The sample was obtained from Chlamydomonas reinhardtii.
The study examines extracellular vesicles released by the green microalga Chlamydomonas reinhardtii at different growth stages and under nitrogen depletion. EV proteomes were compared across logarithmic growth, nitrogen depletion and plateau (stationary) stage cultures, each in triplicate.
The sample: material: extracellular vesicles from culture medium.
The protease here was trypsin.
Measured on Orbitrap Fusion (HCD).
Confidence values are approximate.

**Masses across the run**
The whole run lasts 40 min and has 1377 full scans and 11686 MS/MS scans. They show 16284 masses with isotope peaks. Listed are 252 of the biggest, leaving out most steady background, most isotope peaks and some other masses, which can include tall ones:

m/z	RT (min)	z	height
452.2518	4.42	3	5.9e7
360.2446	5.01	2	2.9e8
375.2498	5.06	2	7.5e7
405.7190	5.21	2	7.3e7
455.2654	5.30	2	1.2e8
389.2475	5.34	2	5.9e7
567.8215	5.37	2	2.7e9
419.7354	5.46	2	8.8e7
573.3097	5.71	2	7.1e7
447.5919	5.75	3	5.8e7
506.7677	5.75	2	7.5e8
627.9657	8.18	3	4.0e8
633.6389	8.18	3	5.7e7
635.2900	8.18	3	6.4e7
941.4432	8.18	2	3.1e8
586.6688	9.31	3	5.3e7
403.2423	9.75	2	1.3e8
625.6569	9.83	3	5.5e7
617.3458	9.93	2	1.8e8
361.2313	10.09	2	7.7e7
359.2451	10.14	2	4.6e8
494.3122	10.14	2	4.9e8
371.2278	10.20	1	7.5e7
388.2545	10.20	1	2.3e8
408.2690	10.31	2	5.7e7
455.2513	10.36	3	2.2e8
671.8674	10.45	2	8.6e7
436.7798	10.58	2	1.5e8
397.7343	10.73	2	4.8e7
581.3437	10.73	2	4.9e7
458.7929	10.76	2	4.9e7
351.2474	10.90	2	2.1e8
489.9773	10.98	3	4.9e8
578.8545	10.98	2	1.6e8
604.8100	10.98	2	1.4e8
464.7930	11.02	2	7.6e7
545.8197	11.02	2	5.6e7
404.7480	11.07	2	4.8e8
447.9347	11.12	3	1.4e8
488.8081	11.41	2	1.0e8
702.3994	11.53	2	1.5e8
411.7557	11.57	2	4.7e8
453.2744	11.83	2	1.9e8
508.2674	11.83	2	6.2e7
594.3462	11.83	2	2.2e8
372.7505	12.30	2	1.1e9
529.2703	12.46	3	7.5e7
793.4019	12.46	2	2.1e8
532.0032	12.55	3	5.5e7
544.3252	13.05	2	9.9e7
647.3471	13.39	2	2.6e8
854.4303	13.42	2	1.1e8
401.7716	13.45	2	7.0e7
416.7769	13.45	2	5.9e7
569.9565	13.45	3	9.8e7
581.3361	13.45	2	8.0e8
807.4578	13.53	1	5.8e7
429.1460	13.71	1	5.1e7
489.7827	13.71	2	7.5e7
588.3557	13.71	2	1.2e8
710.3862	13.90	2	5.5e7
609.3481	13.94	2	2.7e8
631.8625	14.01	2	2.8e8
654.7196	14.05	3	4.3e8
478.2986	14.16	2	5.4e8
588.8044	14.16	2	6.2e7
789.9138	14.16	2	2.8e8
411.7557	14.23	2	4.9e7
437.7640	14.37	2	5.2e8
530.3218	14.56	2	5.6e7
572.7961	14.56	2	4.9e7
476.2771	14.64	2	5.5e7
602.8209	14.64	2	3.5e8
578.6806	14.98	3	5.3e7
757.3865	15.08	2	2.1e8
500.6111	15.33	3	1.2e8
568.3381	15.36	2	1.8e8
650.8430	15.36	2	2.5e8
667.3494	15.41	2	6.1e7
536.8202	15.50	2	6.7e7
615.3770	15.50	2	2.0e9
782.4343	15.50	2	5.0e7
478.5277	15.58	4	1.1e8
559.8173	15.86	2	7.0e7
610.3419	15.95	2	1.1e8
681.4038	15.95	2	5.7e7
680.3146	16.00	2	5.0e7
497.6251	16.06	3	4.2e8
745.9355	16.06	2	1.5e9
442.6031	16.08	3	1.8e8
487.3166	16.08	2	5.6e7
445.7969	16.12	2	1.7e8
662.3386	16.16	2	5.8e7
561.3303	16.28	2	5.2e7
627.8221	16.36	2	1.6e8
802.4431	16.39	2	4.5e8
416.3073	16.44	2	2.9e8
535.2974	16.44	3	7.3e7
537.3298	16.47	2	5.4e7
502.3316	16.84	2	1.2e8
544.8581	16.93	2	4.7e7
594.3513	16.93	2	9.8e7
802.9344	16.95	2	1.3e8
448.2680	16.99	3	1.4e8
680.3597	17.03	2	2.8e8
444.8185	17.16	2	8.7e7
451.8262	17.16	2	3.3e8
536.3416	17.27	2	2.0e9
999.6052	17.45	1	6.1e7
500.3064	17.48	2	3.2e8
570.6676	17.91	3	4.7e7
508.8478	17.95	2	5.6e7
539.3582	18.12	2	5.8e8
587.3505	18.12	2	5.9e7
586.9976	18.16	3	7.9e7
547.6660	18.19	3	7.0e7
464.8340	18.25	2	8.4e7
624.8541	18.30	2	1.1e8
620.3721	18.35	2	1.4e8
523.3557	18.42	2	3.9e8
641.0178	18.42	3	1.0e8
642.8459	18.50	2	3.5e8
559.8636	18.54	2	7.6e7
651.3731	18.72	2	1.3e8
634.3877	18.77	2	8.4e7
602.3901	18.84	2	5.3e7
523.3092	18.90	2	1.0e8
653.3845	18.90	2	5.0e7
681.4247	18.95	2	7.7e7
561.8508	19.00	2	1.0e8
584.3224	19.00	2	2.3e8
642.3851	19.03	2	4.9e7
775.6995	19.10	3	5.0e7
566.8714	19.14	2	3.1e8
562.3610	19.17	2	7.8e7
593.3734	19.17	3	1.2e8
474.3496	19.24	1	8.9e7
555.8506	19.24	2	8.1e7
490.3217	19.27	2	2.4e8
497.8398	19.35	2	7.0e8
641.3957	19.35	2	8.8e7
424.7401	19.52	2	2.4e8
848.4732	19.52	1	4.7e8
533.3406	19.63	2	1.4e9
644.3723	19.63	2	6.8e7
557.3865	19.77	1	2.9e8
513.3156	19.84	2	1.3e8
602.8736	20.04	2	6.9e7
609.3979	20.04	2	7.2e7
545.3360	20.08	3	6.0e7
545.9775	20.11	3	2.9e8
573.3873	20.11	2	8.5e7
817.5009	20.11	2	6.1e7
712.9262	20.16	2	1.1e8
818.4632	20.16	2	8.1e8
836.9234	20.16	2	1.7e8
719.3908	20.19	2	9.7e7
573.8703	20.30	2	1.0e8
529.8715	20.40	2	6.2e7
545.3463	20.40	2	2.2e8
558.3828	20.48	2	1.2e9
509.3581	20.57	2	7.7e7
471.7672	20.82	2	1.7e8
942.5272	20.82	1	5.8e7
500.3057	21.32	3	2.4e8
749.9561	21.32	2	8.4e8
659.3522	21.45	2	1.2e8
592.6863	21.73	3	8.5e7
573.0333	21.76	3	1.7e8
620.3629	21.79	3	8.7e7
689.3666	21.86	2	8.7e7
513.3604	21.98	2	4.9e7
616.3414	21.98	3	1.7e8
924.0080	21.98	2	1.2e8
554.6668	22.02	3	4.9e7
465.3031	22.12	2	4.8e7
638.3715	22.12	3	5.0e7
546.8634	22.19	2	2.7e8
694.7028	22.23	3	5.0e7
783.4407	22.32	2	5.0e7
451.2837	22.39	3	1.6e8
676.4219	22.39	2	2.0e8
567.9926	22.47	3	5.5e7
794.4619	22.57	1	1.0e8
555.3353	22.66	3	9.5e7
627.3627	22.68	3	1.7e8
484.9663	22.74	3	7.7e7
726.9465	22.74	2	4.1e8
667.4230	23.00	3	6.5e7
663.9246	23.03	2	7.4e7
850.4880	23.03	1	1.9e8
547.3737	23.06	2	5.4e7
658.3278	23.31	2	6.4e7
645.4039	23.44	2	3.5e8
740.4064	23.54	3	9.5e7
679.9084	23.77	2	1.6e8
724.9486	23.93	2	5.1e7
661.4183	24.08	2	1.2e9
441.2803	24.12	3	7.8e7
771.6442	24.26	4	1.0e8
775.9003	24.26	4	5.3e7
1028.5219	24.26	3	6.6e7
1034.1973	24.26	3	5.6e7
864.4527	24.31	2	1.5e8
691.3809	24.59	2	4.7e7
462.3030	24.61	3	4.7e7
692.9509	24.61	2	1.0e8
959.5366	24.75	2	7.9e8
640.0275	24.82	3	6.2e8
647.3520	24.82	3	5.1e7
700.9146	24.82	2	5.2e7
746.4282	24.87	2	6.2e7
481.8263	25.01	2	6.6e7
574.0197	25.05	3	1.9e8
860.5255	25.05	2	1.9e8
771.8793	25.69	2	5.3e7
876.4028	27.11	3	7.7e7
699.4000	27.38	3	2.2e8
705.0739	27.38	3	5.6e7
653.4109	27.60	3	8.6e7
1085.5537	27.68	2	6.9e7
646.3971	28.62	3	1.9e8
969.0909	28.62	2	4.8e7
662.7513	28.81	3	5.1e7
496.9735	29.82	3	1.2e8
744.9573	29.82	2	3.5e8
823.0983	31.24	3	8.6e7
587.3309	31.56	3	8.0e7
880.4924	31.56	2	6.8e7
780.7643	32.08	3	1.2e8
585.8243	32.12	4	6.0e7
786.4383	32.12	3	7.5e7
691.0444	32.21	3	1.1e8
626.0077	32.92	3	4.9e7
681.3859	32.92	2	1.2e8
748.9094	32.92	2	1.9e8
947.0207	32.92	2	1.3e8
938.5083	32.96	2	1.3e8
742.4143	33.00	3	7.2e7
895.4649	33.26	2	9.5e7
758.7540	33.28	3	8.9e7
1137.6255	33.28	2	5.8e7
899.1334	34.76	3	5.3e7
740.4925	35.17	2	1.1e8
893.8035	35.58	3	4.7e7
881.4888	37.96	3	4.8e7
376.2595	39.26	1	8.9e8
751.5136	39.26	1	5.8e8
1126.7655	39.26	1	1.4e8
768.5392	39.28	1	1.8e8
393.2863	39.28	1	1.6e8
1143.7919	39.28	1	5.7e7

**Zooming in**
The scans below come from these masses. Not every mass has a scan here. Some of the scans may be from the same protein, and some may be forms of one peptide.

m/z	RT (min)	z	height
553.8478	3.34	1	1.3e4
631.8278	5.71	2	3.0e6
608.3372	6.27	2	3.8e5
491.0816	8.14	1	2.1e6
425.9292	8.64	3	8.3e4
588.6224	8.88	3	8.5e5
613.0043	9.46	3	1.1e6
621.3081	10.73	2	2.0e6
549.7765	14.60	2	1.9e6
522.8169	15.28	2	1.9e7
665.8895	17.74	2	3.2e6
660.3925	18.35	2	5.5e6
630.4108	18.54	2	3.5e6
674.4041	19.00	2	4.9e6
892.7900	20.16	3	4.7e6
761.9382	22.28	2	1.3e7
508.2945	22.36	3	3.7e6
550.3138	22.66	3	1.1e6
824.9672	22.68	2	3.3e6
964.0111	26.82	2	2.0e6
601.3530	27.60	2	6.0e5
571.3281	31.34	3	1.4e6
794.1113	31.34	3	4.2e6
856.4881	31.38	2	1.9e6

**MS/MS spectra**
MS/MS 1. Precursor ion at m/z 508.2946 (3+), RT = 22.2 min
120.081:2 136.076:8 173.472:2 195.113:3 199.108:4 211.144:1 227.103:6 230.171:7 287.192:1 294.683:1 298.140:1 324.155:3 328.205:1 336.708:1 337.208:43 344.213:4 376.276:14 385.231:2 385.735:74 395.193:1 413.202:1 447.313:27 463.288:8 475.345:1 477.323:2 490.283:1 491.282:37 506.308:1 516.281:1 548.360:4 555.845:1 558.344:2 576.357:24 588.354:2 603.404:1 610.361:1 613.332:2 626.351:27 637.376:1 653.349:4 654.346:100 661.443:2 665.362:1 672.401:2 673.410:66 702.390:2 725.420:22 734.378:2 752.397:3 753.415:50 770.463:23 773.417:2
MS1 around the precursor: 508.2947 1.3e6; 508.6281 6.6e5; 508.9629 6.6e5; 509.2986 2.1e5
Ions assigned: 376.276 is y1; 447.313 is y2; 576.357 is y3; 673.410 is y4; 337.208 is y4++; 770.463 is y5; 385.735 is y5++; 287.192 is b1; 344.213 is b2; 491.282 is b3; 654.346 is b4; 753.415 is b5; 558.344 is y3-H2O; 328.205 is y4-H2O++; 463.288 is a3; 626.351 is a4; 725.420 is a5; 195.113 is internal PP; 199.108 is internal PE-CO; 227.103 is internal PE; 298.140 is internal PEA; 324.155 is internal PPE; 395.193 is internal PPEA; 120.081 is F immonium; 136.076 is Y immonium; 230.171 is intact tag
Call: (+229.16)-GGFYVPPEAK(+229.16) - 99%
Protein: 60S ribosomal protein L7 (CHLRE_12g537800v5, A0A2K3D598)

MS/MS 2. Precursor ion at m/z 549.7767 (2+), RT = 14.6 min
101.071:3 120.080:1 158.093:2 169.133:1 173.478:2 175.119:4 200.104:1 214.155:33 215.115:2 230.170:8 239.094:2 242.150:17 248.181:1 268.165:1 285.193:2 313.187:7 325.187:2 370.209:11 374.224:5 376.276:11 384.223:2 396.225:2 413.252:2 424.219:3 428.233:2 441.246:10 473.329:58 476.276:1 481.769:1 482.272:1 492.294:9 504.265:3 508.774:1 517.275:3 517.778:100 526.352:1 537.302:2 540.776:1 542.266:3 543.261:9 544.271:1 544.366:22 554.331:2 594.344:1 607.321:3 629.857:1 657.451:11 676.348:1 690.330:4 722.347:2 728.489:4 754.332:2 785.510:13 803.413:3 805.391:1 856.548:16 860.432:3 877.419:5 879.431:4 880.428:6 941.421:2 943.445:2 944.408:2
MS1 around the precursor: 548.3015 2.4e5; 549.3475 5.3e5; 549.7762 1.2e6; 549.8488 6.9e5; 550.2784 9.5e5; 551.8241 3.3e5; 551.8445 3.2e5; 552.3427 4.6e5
Ions assigned: 175.119 is y1; 492.294 is y4; 607.321 is y5; 722.347 is y6; 754.332 is b4; 158.093 is y1-NH3; 215.115 is y2-NH3; 428.233 is b2-CH4SO; 543.261 is b3-CH4SO; 690.330 is b4-CH4SO; 803.413 is b5-CH4SO; 860.432 is b6-CH4SO; 517.778 is prec-CH4SO++; 540.776 is prec-H2O++; 120.080 is F immonium; 230.170 is intact tag
Call: (+229.16)-M(+15.99)DDFLGR - 90%
Protein: C2 domain-containing protein (CHLRE_06g305750v5, A0A2K3DRB3)

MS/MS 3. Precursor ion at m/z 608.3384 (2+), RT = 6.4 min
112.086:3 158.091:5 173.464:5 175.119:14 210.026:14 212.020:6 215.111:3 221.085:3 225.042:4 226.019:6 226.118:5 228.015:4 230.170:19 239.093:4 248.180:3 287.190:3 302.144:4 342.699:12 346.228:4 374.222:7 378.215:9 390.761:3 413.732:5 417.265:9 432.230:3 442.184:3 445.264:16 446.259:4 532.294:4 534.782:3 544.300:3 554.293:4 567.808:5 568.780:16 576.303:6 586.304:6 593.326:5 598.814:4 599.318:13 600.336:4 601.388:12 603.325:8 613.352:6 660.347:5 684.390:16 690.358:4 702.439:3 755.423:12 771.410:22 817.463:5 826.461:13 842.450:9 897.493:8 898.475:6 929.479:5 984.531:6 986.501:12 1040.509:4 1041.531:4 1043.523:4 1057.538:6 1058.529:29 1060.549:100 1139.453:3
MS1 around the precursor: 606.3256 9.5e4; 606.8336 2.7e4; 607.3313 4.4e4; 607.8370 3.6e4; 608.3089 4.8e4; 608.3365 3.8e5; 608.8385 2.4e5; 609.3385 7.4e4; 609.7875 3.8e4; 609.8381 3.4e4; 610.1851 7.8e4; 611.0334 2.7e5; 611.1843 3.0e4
Ions assigned: 175.119 is y1; 532.294 is y6; 603.325 is y7; 771.410 is y9; 842.450 is y10; 929.479 is y11; 287.190 is b1; 374.222 is b2; 445.264 is b3; 613.352 is b5; 684.390 is b6; 755.423 is b7; 826.461 is b8; 897.493 is b9; 984.531 is b10; 158.091 is y1-NH3; 215.111 is y2-NH3; 302.144 is y3-NH3; 586.304 is y7-NH3; 346.228 is a2; 417.265 is a3; 112.086 is R-NH3 immonium; 230.170 is intact tag
Call: (+229.16)-GSAPAAAAASGR - 99%
Protein: Uncharacterized protein (CHLRE_14g610150v5, A0A2K3CXA2)

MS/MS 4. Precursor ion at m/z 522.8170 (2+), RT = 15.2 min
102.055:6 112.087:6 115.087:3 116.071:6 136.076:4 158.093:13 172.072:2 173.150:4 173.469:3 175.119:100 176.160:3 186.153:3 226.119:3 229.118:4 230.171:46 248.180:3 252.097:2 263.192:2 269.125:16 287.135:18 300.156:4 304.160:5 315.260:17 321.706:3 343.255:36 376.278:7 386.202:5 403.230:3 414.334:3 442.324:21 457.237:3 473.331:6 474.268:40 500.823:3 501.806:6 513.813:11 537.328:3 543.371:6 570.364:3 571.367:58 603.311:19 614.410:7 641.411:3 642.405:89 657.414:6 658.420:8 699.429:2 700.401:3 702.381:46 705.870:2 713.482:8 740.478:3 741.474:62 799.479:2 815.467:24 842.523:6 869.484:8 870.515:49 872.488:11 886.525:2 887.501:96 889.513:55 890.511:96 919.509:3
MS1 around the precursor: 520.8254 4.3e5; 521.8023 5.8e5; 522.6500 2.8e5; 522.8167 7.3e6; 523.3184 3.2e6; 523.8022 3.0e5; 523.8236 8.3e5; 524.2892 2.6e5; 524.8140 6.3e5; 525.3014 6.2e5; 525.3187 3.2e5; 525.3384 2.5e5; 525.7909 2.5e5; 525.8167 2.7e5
Ions assigned: 175.119 is y1; 304.160 is y2; 403.230 is y3; 474.268 is y4; 603.311 is y5; 702.381 is y6; 343.255 is b1; 442.324 is b2; 571.367 is b3; 642.405 is b4; 741.474 is b5; 870.515 is b6; 158.093 is y1-NH3; 287.135 is y2-NH3; 386.202 is y3-NH3; 457.237 is y4-NH3; 315.260 is a1; 414.334 is a2; 543.371 is a3; 614.410 is a4; 713.482 is a5; 842.523 is a6; 513.813 is prec-H2O++; 229.118 is internal VE; 300.156 is internal VEA; 102.055 is E immonium; 112.087 is R-NH3 immonium; 230.171 is intact tag
Call: (+229.16)-LVEAVER - 99%
Protein: Clathrin heavy chain (CHLRE_02g101400v5, A0A2K3E2B8)

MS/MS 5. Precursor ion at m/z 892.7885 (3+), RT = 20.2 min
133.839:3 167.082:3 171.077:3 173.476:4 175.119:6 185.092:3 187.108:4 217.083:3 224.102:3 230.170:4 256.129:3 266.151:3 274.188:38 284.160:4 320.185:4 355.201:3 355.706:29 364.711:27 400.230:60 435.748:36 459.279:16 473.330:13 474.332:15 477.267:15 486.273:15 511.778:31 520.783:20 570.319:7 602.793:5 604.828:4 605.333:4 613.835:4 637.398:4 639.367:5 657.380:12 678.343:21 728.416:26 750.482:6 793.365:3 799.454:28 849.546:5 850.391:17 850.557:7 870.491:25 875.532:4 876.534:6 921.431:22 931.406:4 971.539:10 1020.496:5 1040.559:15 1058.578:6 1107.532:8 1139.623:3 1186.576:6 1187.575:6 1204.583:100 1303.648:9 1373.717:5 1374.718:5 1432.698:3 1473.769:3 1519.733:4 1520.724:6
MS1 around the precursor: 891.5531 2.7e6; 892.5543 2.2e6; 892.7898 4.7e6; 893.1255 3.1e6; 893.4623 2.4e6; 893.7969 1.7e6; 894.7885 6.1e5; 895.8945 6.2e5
Ions assigned: 175.119 is y1; 274.188 is y2; 678.343 is y6; 793.365 is y7; 850.391 is y8; 921.431 is y9; 1020.496 is y10; 1107.532 is y11; 1204.583 is y12; 602.793 is y12++; 1303.648 is y13; 1432.698 is y14; 1519.733 is y15; 459.279 is b3; 657.380 is b5; 728.416 is b6; 799.454 is b7; 870.491 is b8; 971.539 is b9; 1058.578 is b10; 1373.717 is b13; 1186.576 is y12-H2O; 639.367 is b5-H2O; 1040.559 is b10-H2O; 1139.623 is b11-H2O; 167.082 is internal PS-H2O; 185.092 is internal PS; 187.108 is internal SV; 217.083 is internal SE; 266.151 is internal VPS-H2O; 284.160 is internal VPS; 355.201 is internal PSVA; 230.170 is intact tag; 1187.575 is y12-H2O isotope; 1374.718 is b13 isotope; 1520.724 is y15 isotope
Call: (+229.16)-SAAPTAAATSVSEVPSVAGDSTTDVR - 99%
Protein: Uncharacterized protein (CHLRE_03g196900v5, A8IWT7)

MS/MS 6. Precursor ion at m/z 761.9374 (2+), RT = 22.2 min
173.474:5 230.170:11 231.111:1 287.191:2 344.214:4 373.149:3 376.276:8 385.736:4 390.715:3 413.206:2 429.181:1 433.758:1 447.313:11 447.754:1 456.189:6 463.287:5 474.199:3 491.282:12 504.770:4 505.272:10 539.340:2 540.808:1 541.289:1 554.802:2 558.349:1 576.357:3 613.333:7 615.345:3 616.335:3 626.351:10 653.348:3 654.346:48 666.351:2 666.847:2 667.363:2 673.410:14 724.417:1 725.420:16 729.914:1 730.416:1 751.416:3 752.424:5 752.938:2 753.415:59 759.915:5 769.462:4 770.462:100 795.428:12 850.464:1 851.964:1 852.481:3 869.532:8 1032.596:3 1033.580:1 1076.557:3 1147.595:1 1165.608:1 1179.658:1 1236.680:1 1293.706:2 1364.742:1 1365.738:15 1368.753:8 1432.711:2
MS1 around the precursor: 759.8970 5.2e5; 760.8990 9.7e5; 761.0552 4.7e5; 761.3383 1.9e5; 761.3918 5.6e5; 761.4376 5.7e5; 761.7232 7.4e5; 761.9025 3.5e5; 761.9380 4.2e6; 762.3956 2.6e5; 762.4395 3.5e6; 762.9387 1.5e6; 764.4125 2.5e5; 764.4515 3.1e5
Same neutral mass as scan 1, at another charge and at about the same time. Shared peaks include that scan's b4, b5, y1, y2, y3, y4, y5 and y5++.
Ions assigned: 376.276 is y1; 447.313 is y2; 576.357 is y3; 673.410 is y4; 770.462 is y5; 385.736 is y5++; 869.532 is y6; 1032.596 is y7; 1179.658 is y8; 1236.680 is y9; 287.191 is b1; 344.214 is b2; 491.282 is b3; 654.346 is b4; 753.415 is b5; 850.464 is b6; 1076.557 is b8; 1147.595 is b9; 558.349 is y3-H2O; 463.287 is a3; 626.351 is a4; 725.420 is a5; 752.938 is prec-H2O++; 230.170 is intact tag
Call: (+229.16)-GGFYVPPEAK(+229.16) - 99%
Protein: 60S ribosomal protein L7 (CHLRE_12g537800v5, A0A2K3D598)

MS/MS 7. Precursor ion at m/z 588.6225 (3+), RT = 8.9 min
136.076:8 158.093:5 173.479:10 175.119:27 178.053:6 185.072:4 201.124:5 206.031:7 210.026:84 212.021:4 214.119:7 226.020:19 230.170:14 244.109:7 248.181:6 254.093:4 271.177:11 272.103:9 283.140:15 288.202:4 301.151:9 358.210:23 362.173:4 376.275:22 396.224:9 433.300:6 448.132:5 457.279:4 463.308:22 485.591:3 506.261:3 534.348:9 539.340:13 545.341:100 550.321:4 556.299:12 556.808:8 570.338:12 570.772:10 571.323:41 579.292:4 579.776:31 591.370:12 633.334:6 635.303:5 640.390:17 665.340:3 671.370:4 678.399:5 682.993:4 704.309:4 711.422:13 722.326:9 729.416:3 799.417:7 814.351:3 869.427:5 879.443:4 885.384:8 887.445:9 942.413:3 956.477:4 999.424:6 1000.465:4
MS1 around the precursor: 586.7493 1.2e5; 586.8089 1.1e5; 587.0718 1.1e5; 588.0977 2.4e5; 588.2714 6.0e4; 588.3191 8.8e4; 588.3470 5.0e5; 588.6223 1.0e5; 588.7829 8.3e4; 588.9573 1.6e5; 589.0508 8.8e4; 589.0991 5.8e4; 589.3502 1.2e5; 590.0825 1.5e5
Ions assigned: 376.275 is y1; 463.308 is y2; 534.348 is y3; 591.370 is y4; 678.399 is y5; 635.303 is b3; 722.326 is b4; 885.384 is b5; 942.413 is b6; 999.424 is b7; 704.309 is b4-H2O; 136.076 is Y immonium; 230.170 is intact tag
Call: (+229.16)-EM(+15.99)ESYGGSSGASK(+229.16) - 99%
Protein: Uncharacterized protein (CHLRE_06g261450v5, A8HXE1)

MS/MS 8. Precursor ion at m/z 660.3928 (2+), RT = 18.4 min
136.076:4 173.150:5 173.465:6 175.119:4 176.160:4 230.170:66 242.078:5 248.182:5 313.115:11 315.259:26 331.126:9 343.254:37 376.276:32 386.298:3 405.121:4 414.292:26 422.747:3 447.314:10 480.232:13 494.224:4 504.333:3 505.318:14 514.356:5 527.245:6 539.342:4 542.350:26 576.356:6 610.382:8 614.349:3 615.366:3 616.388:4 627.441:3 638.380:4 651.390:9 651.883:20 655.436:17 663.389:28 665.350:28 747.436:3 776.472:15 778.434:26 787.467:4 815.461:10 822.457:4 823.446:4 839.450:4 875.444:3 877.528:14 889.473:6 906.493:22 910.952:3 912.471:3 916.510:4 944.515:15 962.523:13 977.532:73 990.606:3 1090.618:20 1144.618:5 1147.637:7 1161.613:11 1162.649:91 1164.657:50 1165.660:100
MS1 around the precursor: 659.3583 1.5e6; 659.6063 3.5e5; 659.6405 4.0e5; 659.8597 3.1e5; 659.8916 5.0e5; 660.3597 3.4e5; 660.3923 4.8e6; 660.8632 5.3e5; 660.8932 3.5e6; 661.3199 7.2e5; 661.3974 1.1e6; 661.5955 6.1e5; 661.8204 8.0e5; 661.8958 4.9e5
Ions assigned: 376.276 is y1; 505.318 is y2; 665.350 is y3; 778.434 is y4; 906.493 is y5; 977.532 is y6; 343.254 is b1; 414.292 is b2; 542.350 is b3; 655.436 is b4; 815.461 is b5; 944.515 is b6; 889.473 is y5-NH3; 315.259 is a1; 386.298 is a2; 514.356 is a3; 627.441 is a4; 787.467 is a5; 916.510 is a6; 651.390 is prec-H2O++; 651.883 is prec-NH3++; 230.170 is intact tag
Call: (+229.16)-IAQLC(+57.02)EK(+229.16) - 99%
Protein: Clathrin heavy chain (CHLRE_02g101400v5, A0A2K3E2B8)

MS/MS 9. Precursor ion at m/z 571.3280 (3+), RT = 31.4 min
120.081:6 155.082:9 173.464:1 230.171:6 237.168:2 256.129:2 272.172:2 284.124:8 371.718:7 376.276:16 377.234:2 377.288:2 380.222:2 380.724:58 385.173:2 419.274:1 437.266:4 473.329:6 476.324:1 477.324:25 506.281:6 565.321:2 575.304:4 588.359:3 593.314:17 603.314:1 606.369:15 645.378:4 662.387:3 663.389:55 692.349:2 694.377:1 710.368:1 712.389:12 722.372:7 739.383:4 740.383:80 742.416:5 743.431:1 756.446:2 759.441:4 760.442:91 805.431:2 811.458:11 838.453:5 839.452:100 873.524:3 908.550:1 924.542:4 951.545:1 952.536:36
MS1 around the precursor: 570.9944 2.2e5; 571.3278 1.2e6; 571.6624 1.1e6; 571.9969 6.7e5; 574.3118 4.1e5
Ions assigned: 376.276 is y1; 477.324 is y2; 606.369 is y3; 663.389 is y4; 760.442 is y5; 380.724 is y5++; 873.524 is y6; 437.266 is y6++; 506.281 is b2; 593.314 is b3; 740.383 is b4; 839.452 is b5; 952.536 is b6; 588.359 is y3-H2O; 645.378 is y4-H2O; 371.718 is y5-H2O++; 575.304 is b3-H2O; 722.372 is b4-H2O; 712.389 is a4; 811.458 is a5; 924.542 is a6; 565.321 is prec-H2O+++; 155.082 is internal PG; 284.124 is internal PGE; 385.173 is internal PGET; 120.081 is F immonium; 230.171 is intact tag
Call: (+229.16)-FESFVLPGETK(+229.16) - 99%
Protein: Uncharacterized protein (CHLRE_09g405050v5, A0A2K3DCJ3)

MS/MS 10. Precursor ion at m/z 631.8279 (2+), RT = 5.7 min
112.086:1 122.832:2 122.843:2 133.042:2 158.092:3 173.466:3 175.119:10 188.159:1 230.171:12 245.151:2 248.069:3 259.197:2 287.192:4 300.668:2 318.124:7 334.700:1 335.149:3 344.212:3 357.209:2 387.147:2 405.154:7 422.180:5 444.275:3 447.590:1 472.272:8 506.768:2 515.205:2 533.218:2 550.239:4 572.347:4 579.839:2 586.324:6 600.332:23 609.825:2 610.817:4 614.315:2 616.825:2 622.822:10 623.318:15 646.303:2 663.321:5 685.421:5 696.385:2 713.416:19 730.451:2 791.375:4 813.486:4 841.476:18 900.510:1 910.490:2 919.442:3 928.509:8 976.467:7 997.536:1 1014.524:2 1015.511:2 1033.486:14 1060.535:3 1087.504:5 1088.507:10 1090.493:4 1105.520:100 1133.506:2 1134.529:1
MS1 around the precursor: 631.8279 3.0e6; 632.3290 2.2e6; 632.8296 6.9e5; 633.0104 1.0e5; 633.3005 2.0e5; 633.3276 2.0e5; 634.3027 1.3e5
Ions assigned: 175.119 is y1; 335.149 is y2; 422.180 is y3; 550.239 is y4; 663.321 is y5; 791.375 is y6; 919.442 is y7; 976.467 is y8; 287.192 is b1; 344.212 is b2; 472.272 is b3; 600.332 is b4; 713.416 is b5; 841.476 is b6; 928.509 is b7; 158.092 is y1-NH3; 318.124 is y2-NH3; 405.154 is y3-NH3; 533.218 is y4-NH3; 646.303 is y5-NH3; 696.385 is b5-NH3; 910.490 is b7-H2O; 259.197 is a1; 444.275 is a3; 685.421 is a5; 900.510 is a7; 622.822 is prec-H2O++; 623.318 is prec-NH3++; 248.069 is internal SC(+57.02); 112.086 is R-NH3 immonium; 133.042 is C(cam) immonium; 230.171 is intact tag
Call: (+229.16)-GGQQLQSC(+57.02)R - 99%
Protein: Uncharacterized protein (CHLRE_09g405050v5, A0A2K3DCJ3)

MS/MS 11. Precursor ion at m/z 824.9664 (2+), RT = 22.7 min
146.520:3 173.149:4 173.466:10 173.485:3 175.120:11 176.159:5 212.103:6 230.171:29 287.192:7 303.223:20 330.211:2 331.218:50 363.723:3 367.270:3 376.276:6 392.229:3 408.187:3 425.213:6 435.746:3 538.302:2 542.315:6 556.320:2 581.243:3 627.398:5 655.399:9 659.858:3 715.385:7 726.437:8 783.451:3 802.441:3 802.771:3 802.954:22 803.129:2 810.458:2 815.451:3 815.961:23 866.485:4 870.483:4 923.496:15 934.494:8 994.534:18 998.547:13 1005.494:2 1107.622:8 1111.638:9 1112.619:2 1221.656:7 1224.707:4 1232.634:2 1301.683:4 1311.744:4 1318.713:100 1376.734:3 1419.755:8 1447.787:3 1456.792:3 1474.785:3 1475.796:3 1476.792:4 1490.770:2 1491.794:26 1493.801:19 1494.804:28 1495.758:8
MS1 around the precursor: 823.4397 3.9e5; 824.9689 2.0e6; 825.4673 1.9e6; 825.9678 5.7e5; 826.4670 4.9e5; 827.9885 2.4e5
Ions assigned: 175.120 is y1; 425.213 is y3; 538.302 is y4; 866.485 is y7; 923.496 is y8; 994.534 is y9; 1107.622 is y10; 1221.656 is y11; 1318.713 is y12; 659.858 is y12++; 331.218 is b1; 542.315 is b3; 655.399 is b4; 726.437 is b5; 783.451 is b6; 870.483 is b7; 998.547 is b8; 1111.638 is b9; 1224.707 is b10; 1311.744 is b11; 1474.785 is b12; 408.187 is y3-NH3; 1301.683 is y12-NH3; 1456.792 is b12-H2O; 303.223 is a1; 815.961 is prec-H2O++; 212.103 is internal PN; 230.171 is intact tag; 1475.796 is b12 isotope; 1476.792 is b12 2nd isotope
Call: (+229.16)-TPNLAGSQIISYR - 99%
Protein: Clathrin heavy chain (CHLRE_02g101400v5, A0A2K3E2B8)

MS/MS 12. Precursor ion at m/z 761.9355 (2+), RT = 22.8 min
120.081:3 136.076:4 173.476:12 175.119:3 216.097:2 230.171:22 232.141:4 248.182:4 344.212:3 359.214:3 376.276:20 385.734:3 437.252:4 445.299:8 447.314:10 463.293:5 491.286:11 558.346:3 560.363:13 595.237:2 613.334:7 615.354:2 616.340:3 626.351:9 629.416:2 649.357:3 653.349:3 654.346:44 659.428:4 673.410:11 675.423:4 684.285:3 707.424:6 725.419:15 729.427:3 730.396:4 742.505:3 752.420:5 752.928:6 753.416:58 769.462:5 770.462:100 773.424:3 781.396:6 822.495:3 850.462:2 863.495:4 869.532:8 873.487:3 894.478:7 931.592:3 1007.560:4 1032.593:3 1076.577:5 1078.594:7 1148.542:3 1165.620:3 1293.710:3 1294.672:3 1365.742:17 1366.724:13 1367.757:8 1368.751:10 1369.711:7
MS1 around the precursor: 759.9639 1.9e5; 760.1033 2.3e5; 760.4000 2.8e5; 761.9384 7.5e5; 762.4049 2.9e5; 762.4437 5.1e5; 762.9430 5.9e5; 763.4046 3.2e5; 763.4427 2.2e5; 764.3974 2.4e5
Same precursor as scan 6. Shared peaks include scan 6's b6, y1, y2, y4, y5, y5++, y6 and y7.
Ions assigned: 376.276 is y1; 447.314 is y2; 673.410 is y4; 770.462 is y5; 385.734 is y5++; 869.532 is y6; 1032.593 is y7; 344.212 is b2; 491.286 is b3; 654.346 is b4; 753.416 is b5; 850.462 is b6; 558.346 is y3-H2O; 463.293 is a3; 626.351 is a4; 725.419 is a5; 752.928 is prec-H2O++; 120.081 is F immonium; 136.076 is Y immonium; 230.171 is intact tag
Call: (+229.16)-GGFYVPPEAK(+229.16) - 99%
Protein: 60S ribosomal protein L7 (CHLRE_12g537800v5, A0A2K3D598)

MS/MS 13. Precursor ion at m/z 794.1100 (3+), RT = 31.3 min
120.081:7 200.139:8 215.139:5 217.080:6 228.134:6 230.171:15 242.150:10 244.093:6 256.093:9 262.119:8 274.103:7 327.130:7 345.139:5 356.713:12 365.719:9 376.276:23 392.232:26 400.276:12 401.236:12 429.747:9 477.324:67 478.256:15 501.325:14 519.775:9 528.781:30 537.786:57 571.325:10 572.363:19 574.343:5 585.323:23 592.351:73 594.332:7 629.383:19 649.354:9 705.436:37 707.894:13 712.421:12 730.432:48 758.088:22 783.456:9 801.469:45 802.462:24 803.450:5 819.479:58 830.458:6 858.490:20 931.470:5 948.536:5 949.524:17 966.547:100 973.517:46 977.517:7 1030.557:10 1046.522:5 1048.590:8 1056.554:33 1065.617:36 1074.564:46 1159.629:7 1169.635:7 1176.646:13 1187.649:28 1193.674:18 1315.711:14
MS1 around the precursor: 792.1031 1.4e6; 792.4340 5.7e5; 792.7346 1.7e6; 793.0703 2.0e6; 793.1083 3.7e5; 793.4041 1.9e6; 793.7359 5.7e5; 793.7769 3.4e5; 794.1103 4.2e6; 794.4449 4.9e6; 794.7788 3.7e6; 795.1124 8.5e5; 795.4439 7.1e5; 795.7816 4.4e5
Ions assigned: 376.276 is y1; 477.324 is y2; 592.351 is y3; 705.436 is y4; 819.479 is y5; 966.547 is y6; 1065.617 is y7; 1193.674 is y8; 400.276 is b2; 501.325 is b3; 572.363 is b4; 629.383 is b5; 730.432 is b6; 801.469 is b7; 858.490 is b8; 973.517 is b9; 1074.564 is b10; 1187.649 is b11; 1315.711 is b12; 574.343 is y3-H2O; 401.236 is y5-H2O++; 948.536 is y6-H2O; 949.524 is y6-NH3; 1048.590 is y7-NH3; 1176.646 is y8-NH3; 712.421 is b6-H2O; 783.456 is b7-H2O; 1056.554 is b10-H2O; 1169.635 is b11-H2O; 200.139 is internal QV-CO; 215.139 is internal TL; 217.080 is internal DT; 228.134 is internal QV; 242.150 is internal LQ; 244.093 is internal AGD; 256.093 is internal GDT-H2O; 262.119 is internal FN; 274.103 is internal GDT; 345.139 is internal TAGD; 120.081 is F immonium; 230.171 is intact tag
Call: (+229.16)-AVTAGTAGDTLQVFNLDTK(+229.16) - 99%
Protein: Clathrin heavy chain (CHLRE_02g101400v5, A0A2K3E2B8)

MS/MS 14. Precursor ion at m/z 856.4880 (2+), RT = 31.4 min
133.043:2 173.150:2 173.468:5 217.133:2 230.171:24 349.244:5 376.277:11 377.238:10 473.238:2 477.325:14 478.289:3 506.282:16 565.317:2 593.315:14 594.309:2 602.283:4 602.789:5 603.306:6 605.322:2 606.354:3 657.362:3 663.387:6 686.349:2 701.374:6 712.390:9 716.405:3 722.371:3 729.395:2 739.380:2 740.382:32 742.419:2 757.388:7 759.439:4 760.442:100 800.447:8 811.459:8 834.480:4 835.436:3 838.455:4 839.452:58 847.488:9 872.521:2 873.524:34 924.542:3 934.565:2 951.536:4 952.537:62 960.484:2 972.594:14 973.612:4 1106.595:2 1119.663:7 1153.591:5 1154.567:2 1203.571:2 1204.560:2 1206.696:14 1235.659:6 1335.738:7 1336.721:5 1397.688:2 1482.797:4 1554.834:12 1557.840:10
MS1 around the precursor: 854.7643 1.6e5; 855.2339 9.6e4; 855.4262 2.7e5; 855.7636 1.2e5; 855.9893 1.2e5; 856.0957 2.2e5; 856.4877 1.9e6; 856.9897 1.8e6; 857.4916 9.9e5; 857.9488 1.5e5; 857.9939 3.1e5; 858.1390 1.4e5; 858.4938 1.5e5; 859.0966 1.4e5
Same neutral mass as scan 9, at another charge and at about the same time. Recurring here: scan 9's b4, b5, b6, y1, y2, y4, y5 and y6.
Ions assigned: 376.277 is y1; 477.325 is y2; 663.387 is y4; 760.442 is y5; 873.524 is y6; 972.594 is y7; 1119.663 is y8; 1206.696 is y9; 1335.738 is y10; 377.238 is b1; 506.282 is b2; 593.315 is b3; 740.382 is b4; 839.452 is b5; 952.537 is b6; 1235.659 is b9; 722.371 is b4-H2O; 349.244 is a1; 478.289 is a2; 565.317 is a3; 712.390 is a4; 811.459 is a5; 924.542 is a6; 847.488 is prec-H2O++; 230.171 is intact tag
Call: (+229.16)-FESFVLPGETK(+229.16) - 99%
Protein: Uncharacterized protein (CHLRE_09g405050v5, A0A2K3DCJ3)

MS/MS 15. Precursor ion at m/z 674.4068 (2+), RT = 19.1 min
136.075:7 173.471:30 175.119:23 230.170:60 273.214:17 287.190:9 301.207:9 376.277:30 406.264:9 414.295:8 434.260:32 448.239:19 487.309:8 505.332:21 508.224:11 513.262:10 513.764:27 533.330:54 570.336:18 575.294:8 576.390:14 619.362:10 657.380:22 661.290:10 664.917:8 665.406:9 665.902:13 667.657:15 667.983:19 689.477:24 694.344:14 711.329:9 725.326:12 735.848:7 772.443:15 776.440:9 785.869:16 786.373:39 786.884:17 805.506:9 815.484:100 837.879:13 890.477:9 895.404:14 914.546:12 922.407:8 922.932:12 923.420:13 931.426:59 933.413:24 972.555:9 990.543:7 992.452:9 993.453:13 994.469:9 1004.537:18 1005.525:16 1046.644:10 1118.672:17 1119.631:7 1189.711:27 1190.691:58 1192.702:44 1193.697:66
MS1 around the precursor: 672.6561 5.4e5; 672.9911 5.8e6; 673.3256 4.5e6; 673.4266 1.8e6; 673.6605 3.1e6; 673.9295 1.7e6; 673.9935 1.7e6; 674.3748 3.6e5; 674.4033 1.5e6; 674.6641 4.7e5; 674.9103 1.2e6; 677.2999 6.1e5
Ions assigned: 376.277 is y1; 619.362 is y3; 815.484 is y5; 914.546 is y6; 287.190 is b1; 434.260 is b2; 533.330 is b3; 487.309 is y2-H2O; 406.264 is a2; 505.332 is a3; 665.406 is prec-H2O++; 665.902 is prec-NH3++; 230.170 is intact tag
Call: (+229.16)-GFVPVNEK(+229.16) - 95%
Protein: Dihydrolipoyl dehydrogenase (CHLRE_01g016514v5, A0A2K3E5S1)

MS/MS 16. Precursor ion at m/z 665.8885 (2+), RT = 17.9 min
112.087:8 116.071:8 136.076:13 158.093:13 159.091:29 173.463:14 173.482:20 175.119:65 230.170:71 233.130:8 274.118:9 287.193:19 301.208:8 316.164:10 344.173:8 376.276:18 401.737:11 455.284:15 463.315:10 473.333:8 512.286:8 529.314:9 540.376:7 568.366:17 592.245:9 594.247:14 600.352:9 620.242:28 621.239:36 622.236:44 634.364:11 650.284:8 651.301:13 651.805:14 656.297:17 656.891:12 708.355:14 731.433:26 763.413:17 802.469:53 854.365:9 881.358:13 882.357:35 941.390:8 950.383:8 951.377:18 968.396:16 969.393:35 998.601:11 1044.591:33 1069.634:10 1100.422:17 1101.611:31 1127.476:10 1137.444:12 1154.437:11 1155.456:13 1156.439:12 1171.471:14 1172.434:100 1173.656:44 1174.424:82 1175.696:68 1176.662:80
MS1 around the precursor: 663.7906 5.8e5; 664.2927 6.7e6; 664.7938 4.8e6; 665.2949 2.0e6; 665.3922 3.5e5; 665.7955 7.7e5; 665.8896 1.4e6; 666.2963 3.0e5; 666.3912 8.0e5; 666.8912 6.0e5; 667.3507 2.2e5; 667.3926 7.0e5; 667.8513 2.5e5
Ions assigned: 175.119 is y1; 529.314 is y5; 600.352 is y6; 763.413 is y7; 1044.591 is y10; 287.193 is b1; 455.284 is b3; 568.366 is b4; 731.433 is b5; 802.469 is b6; 998.601 is b8; 1069.634 is b9; 158.093 is y1-NH3; 316.164 is y3-NH3; 512.286 is y5-NH3; 540.376 is a4; 656.891 is prec-H2O++; 112.087 is R-NH3 immonium; 136.076 is Y immonium; 230.170 is intact tag
Call: (+229.16)-GPALYAPVASR - 99%
Protein: F5/8 type C domain-containing protein (CHLRE_11g467632v5, A0A2K3D7I5)

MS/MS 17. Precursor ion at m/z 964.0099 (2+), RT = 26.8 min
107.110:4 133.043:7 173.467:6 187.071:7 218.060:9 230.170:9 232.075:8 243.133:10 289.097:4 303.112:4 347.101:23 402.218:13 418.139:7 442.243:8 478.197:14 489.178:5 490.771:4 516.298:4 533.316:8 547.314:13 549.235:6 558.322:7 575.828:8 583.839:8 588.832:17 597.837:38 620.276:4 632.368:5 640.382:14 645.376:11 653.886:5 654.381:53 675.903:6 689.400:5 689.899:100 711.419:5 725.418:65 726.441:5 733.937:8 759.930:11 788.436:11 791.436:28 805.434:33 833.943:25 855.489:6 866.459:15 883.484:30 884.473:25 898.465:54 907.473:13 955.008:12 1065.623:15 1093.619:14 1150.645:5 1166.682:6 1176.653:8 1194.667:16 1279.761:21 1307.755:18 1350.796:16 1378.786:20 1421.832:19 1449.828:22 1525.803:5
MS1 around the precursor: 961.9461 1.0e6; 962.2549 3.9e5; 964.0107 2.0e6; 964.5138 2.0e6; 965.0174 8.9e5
Ions assigned: 478.197 is y4; 549.235 is y5; 620.276 is y6; 1525.803 is y14; 402.218 is b2; 558.322 is b3; 883.484 is b6; 1093.619 is b8; 547.314 is b8++; 1194.667 is b9; 597.837 is b9++; 1307.755 is b10; 654.381 is b10++; 1378.786 is b11; 689.899 is b11++; 1449.828 is b12; 725.418 is b12++; 805.434 is b13++; 833.943 is b14++; 898.465 is b15++; 243.133 is y2-H2O; 866.459 is b6-NH3; 1176.653 is b9-H2O; 588.832 is b9-H2O++; 645.376 is b10-H2O++; 855.489 is a6; 1065.623 is a8; 1166.682 is a9; 1279.761 is a10; 1350.796 is a11; 1421.832 is a12; 955.008 is prec-H2O++; 187.071 is internal GE; 218.060 is internal C(+57.02)G; 232.075 is internal AC(+57.02); 289.097 is internal AC(+57.02)G; 303.112 is internal AAC(+57.02); 347.101 is internal C(+57.02)GE; 418.139 is internal AC(+57.02)GE; 133.043 is C(cam) immonium; 230.170 is intact tag
Call: (+229.16)-GDRPVEPITIAAC(+57.02)GEL - 99%
Protein: Peptidyl-prolyl cis-trans isomerase (CHLRE_12g495951v5, A8JDL5)

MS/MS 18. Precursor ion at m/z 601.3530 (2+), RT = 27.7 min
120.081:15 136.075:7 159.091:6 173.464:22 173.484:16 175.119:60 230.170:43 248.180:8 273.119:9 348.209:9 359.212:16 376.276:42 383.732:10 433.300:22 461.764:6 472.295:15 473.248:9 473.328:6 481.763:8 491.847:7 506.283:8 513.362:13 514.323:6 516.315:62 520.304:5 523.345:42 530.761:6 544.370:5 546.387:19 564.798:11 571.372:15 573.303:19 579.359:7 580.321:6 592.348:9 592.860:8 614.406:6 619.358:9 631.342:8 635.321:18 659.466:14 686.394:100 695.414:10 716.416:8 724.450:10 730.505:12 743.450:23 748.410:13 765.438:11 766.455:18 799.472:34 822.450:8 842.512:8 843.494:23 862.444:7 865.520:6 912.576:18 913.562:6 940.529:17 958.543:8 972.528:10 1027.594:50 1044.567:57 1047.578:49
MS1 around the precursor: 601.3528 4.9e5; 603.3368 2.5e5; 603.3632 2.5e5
Ions assigned: 175.119 is y1; 516.315 is y4; 631.342 is y5; 843.494 is y7; 359.212 is b1; 472.295 is b2; 571.372 is b3; 686.394 is b4; 799.472 is b5; 912.576 is b6; 1027.594 is b7; 273.119 is y2-NH3; 592.348 is prec-H2O++; 230.170 is intact tag
Call: (+229.16)-ELVDLIDR - 99%
Protein: IQ motif and ubiquitin-like domain-containing protein (CHLRE_12g502000v5, A0A2K3D359)

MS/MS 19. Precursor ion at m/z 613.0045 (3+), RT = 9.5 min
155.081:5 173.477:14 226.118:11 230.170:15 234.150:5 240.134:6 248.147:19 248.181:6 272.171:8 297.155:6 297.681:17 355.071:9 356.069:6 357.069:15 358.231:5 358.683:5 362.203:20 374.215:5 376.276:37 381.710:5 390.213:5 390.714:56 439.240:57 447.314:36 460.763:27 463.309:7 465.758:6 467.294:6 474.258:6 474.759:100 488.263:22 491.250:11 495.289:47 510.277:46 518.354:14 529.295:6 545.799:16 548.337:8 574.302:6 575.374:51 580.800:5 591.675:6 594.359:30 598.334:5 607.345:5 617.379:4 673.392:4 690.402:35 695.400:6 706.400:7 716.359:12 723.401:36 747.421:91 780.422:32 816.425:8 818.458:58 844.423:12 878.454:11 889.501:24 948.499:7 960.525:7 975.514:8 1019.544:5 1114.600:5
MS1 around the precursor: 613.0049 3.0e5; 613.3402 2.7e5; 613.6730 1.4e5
Ions assigned: 376.276 is y1; 447.314 is y2; 518.354 is y3; 575.374 is y4; 690.402 is y5; 747.421 is y6; 374.215 is y6++; 818.458 is y7; 889.501 is y8; 960.525 is y9; 529.295 is y10++; 1114.600 is y11; 358.231 is b2; 495.289 is b3; 248.147 is b3++; 594.359 is b4; 297.681 is b4++; 723.401 is b5; 362.203 is b5++; 780.422 is b6; 390.714 is b6++; 439.240 is b7++; 948.499 is b8; 474.759 is b8++; 1019.544 is b9; 510.277 is b9++; 545.799 is b10++; 574.302 is b11++; 381.710 is b6-H2O++; 465.758 is b8-H2O++; 467.294 is a3; 695.400 is a5; 155.081 is internal GP; 226.118 is internal GPA; 240.134 is internal PAA; 297.155 is internal GPAA; 230.170 is intact tag
Call: (+229.16)-GAHVEGPAAAGN(+0.98)GAAK(+229.16) - 99%
Protein: Dihydrolipoyl dehydrogenase (CHLRE_01g016514v5, A0A2K3E5S1)

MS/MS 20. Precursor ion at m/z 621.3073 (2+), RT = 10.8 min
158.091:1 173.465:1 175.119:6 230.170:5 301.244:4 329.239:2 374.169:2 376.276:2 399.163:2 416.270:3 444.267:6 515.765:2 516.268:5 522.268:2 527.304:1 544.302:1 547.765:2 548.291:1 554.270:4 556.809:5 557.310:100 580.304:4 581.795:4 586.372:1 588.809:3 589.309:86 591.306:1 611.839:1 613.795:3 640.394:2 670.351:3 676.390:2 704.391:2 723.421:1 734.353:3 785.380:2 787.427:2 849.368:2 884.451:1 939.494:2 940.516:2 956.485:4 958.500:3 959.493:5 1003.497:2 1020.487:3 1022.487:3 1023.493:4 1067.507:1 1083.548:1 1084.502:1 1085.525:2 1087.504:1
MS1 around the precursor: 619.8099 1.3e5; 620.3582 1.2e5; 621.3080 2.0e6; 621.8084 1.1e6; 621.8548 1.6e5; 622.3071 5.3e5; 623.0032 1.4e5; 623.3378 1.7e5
Ions assigned: 175.119 is y1; 329.239 is b1; 444.267 is b2; 591.306 is b3; 704.391 is b4; 1067.507 is b7; 158.091 is y1-NH3; 374.169 is y3-NH3; 734.353 is y6-CH4SO; 527.304 is b3-CH4SO; 640.394 is b4-CH4SO; 787.427 is b5-CH4SO; 1003.497 is b7-CH4SO; 301.244 is a1; 416.270 is a2; 676.390 is a4; 589.309 is prec-CH4SO++; 230.170 is intact tag
Call: (+229.16)-VDM(+15.99)LM(+15.99)SER - 90%
Protein: Clathrin heavy chain (CHLRE_02g101400v5, A0A2K3E2B8)

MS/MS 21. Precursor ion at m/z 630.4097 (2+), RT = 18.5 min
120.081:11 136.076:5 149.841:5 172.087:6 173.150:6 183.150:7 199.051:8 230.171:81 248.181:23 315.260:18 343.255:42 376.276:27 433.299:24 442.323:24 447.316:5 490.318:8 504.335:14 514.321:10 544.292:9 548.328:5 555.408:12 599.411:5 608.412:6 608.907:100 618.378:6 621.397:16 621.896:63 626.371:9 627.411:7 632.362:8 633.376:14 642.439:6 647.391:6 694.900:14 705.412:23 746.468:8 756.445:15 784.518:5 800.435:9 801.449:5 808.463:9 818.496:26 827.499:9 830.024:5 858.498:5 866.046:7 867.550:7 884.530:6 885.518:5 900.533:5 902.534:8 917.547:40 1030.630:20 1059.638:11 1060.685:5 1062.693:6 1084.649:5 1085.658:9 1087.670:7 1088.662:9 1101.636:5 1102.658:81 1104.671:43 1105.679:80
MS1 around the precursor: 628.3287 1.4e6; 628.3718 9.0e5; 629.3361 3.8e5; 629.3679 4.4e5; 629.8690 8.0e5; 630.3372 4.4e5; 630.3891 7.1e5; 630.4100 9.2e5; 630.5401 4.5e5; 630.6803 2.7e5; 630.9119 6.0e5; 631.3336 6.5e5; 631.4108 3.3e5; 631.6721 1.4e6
Ions assigned: 376.276 is y1; 490.318 is y2; 618.378 is y3; 705.412 is y4; 818.496 is y5; 343.255 is b1; 442.323 is b2; 555.408 is b3; 642.439 is b4; 900.533 is y6-NH3; 315.260 is a1; 621.896 is prec-NH3++; 230.171 is intact tag
Call: (+229.16)-LVLSQNK(+229.16) - 99%
Protein: Clathrin heavy chain (CHLRE_02g101400v5, A0A2K3E2B8)
Apparently also in the isolation window: (+229.16)-LGNLEAGK(+229.16)/2 at m/z 630.39, with 433.299 is y2; 504.335 is y3; 514.321 is b3; 633.376 is y4; 756.445 is b5

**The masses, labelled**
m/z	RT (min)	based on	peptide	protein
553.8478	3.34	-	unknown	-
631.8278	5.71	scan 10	(+229.16)-GGQQLQSC(+57.02)R	Uncharacterized protein (A0A2K3DCJ3)
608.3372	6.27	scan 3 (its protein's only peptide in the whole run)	(+229.16)-GSAPAAAAASGR	Uncharacterized protein (A0A2K3CXA2) (rests on one peptide)
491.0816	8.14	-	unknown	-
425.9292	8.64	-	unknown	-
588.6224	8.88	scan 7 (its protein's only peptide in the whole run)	(+229.16)-EM(+15.99)ESYGGSSGASK(+229.16)	Uncharacterized protein (A8HXE1) (rests on one peptide)
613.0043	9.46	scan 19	(+229.16)-GAHVEGPAAAGN(+0.98)GAAK(+229.16)	Dihydrolipoyl dehydrogenase (A0A2K3E5S1)
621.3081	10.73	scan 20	(+229.16)-VDM(+15.99)LM(+15.99)SER	Clathrin heavy chain (A0A2K3E2B8)
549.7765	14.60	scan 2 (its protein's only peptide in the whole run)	(+229.16)-M(+15.99)DDFLGR	C2 domain-containing protein (A0A2K3DRB3) (rests on one peptide)
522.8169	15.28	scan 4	(+229.16)-LVEAVER	Clathrin heavy chain (A0A2K3E2B8)
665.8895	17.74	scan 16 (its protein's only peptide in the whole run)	(+229.16)-GPALYAPVASR	F5/8 type C domain-containing protein (A0A2K3D7I5) (rests on one peptide)
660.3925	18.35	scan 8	(+229.16)-IAQLC(+57.02)EK(+229.16)	Clathrin heavy chain (A0A2K3E2B8)
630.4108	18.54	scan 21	(+229.16)-LVLSQNK(+229.16)	Clathrin heavy chain (A0A2K3E2B8)
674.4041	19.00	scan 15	(+229.16)-GFVPVNEK(+229.16)	Dihydrolipoyl dehydrogenase (A0A2K3E5S1)
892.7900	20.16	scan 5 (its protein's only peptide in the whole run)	(+229.16)-SAAPTAAATSVSEVPSVAGDSTTDVR	Uncharacterized protein (A8IWT7) (rests on one peptide)
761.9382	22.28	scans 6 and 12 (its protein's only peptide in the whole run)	(+229.16)-GGFYVPPEAK(+229.16)	60S ribosomal protein L7 (A0A2K3D598) (rests on one peptide)
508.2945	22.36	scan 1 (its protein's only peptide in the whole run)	(+229.16)-GGFYVPPEAK(+229.16)	60S ribosomal protein L7 (A0A2K3D598) (rests on one peptide)
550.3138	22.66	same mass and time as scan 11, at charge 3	(+229.16)-TPNLAGSQIISYR	Clathrin heavy chain (A0A2K3E2B8)
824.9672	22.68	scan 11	(+229.16)-TPNLAGSQIISYR	Clathrin heavy chain (A0A2K3E2B8)
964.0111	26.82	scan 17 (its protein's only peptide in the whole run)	(+229.16)-GDRPVEPITIAAC(+57.02)GEL	Peptidyl-prolyl cis-trans isomerase (A8JDL5) (rests on one peptide)
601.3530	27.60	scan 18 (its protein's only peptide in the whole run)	(+229.16)-ELVDLIDR	IQ motif and ubiquitin-like domain-containing protein (A0A2K3D359) (rests on one peptide)
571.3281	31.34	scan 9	(+229.16)-FESFVLPGETK(+229.16)	Uncharacterized protein (A0A2K3DCJ3)
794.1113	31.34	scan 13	(+229.16)-AVTAGTAGDTLQVFNLDTK(+229.16)	Clathrin heavy chain (A0A2K3E2B8)
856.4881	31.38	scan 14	(+229.16)-FESFVLPGETK(+229.16)	Uncharacterized protein (A0A2K3DCJ3)

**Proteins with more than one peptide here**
- Scans 4, 8, 11, 13, 20 and 21: 6 peptides of Clathrin heavy chain (CHLRE_02g101400v5, A0A2K3E2B8). These scans cover residues 81-99, 149-161, 448-454, 624-630, 856-862 and 1621-1628 of its 1711 residues.
- Scans 9, 10 and 14: 2 peptides of Uncharacterized protein (CHLRE_09g405050v5, A0A2K3DCJ3). These scans cover residues 110-120 and 129-137 of its 269 residues.
- Scans 15 and 19: 2 peptides of Dihydrolipoyl dehydrogenase (CHLRE_01g016514v5, A0A2K3E5S1). These scans cover residues 383-390 and 558-573 of its 585 residues.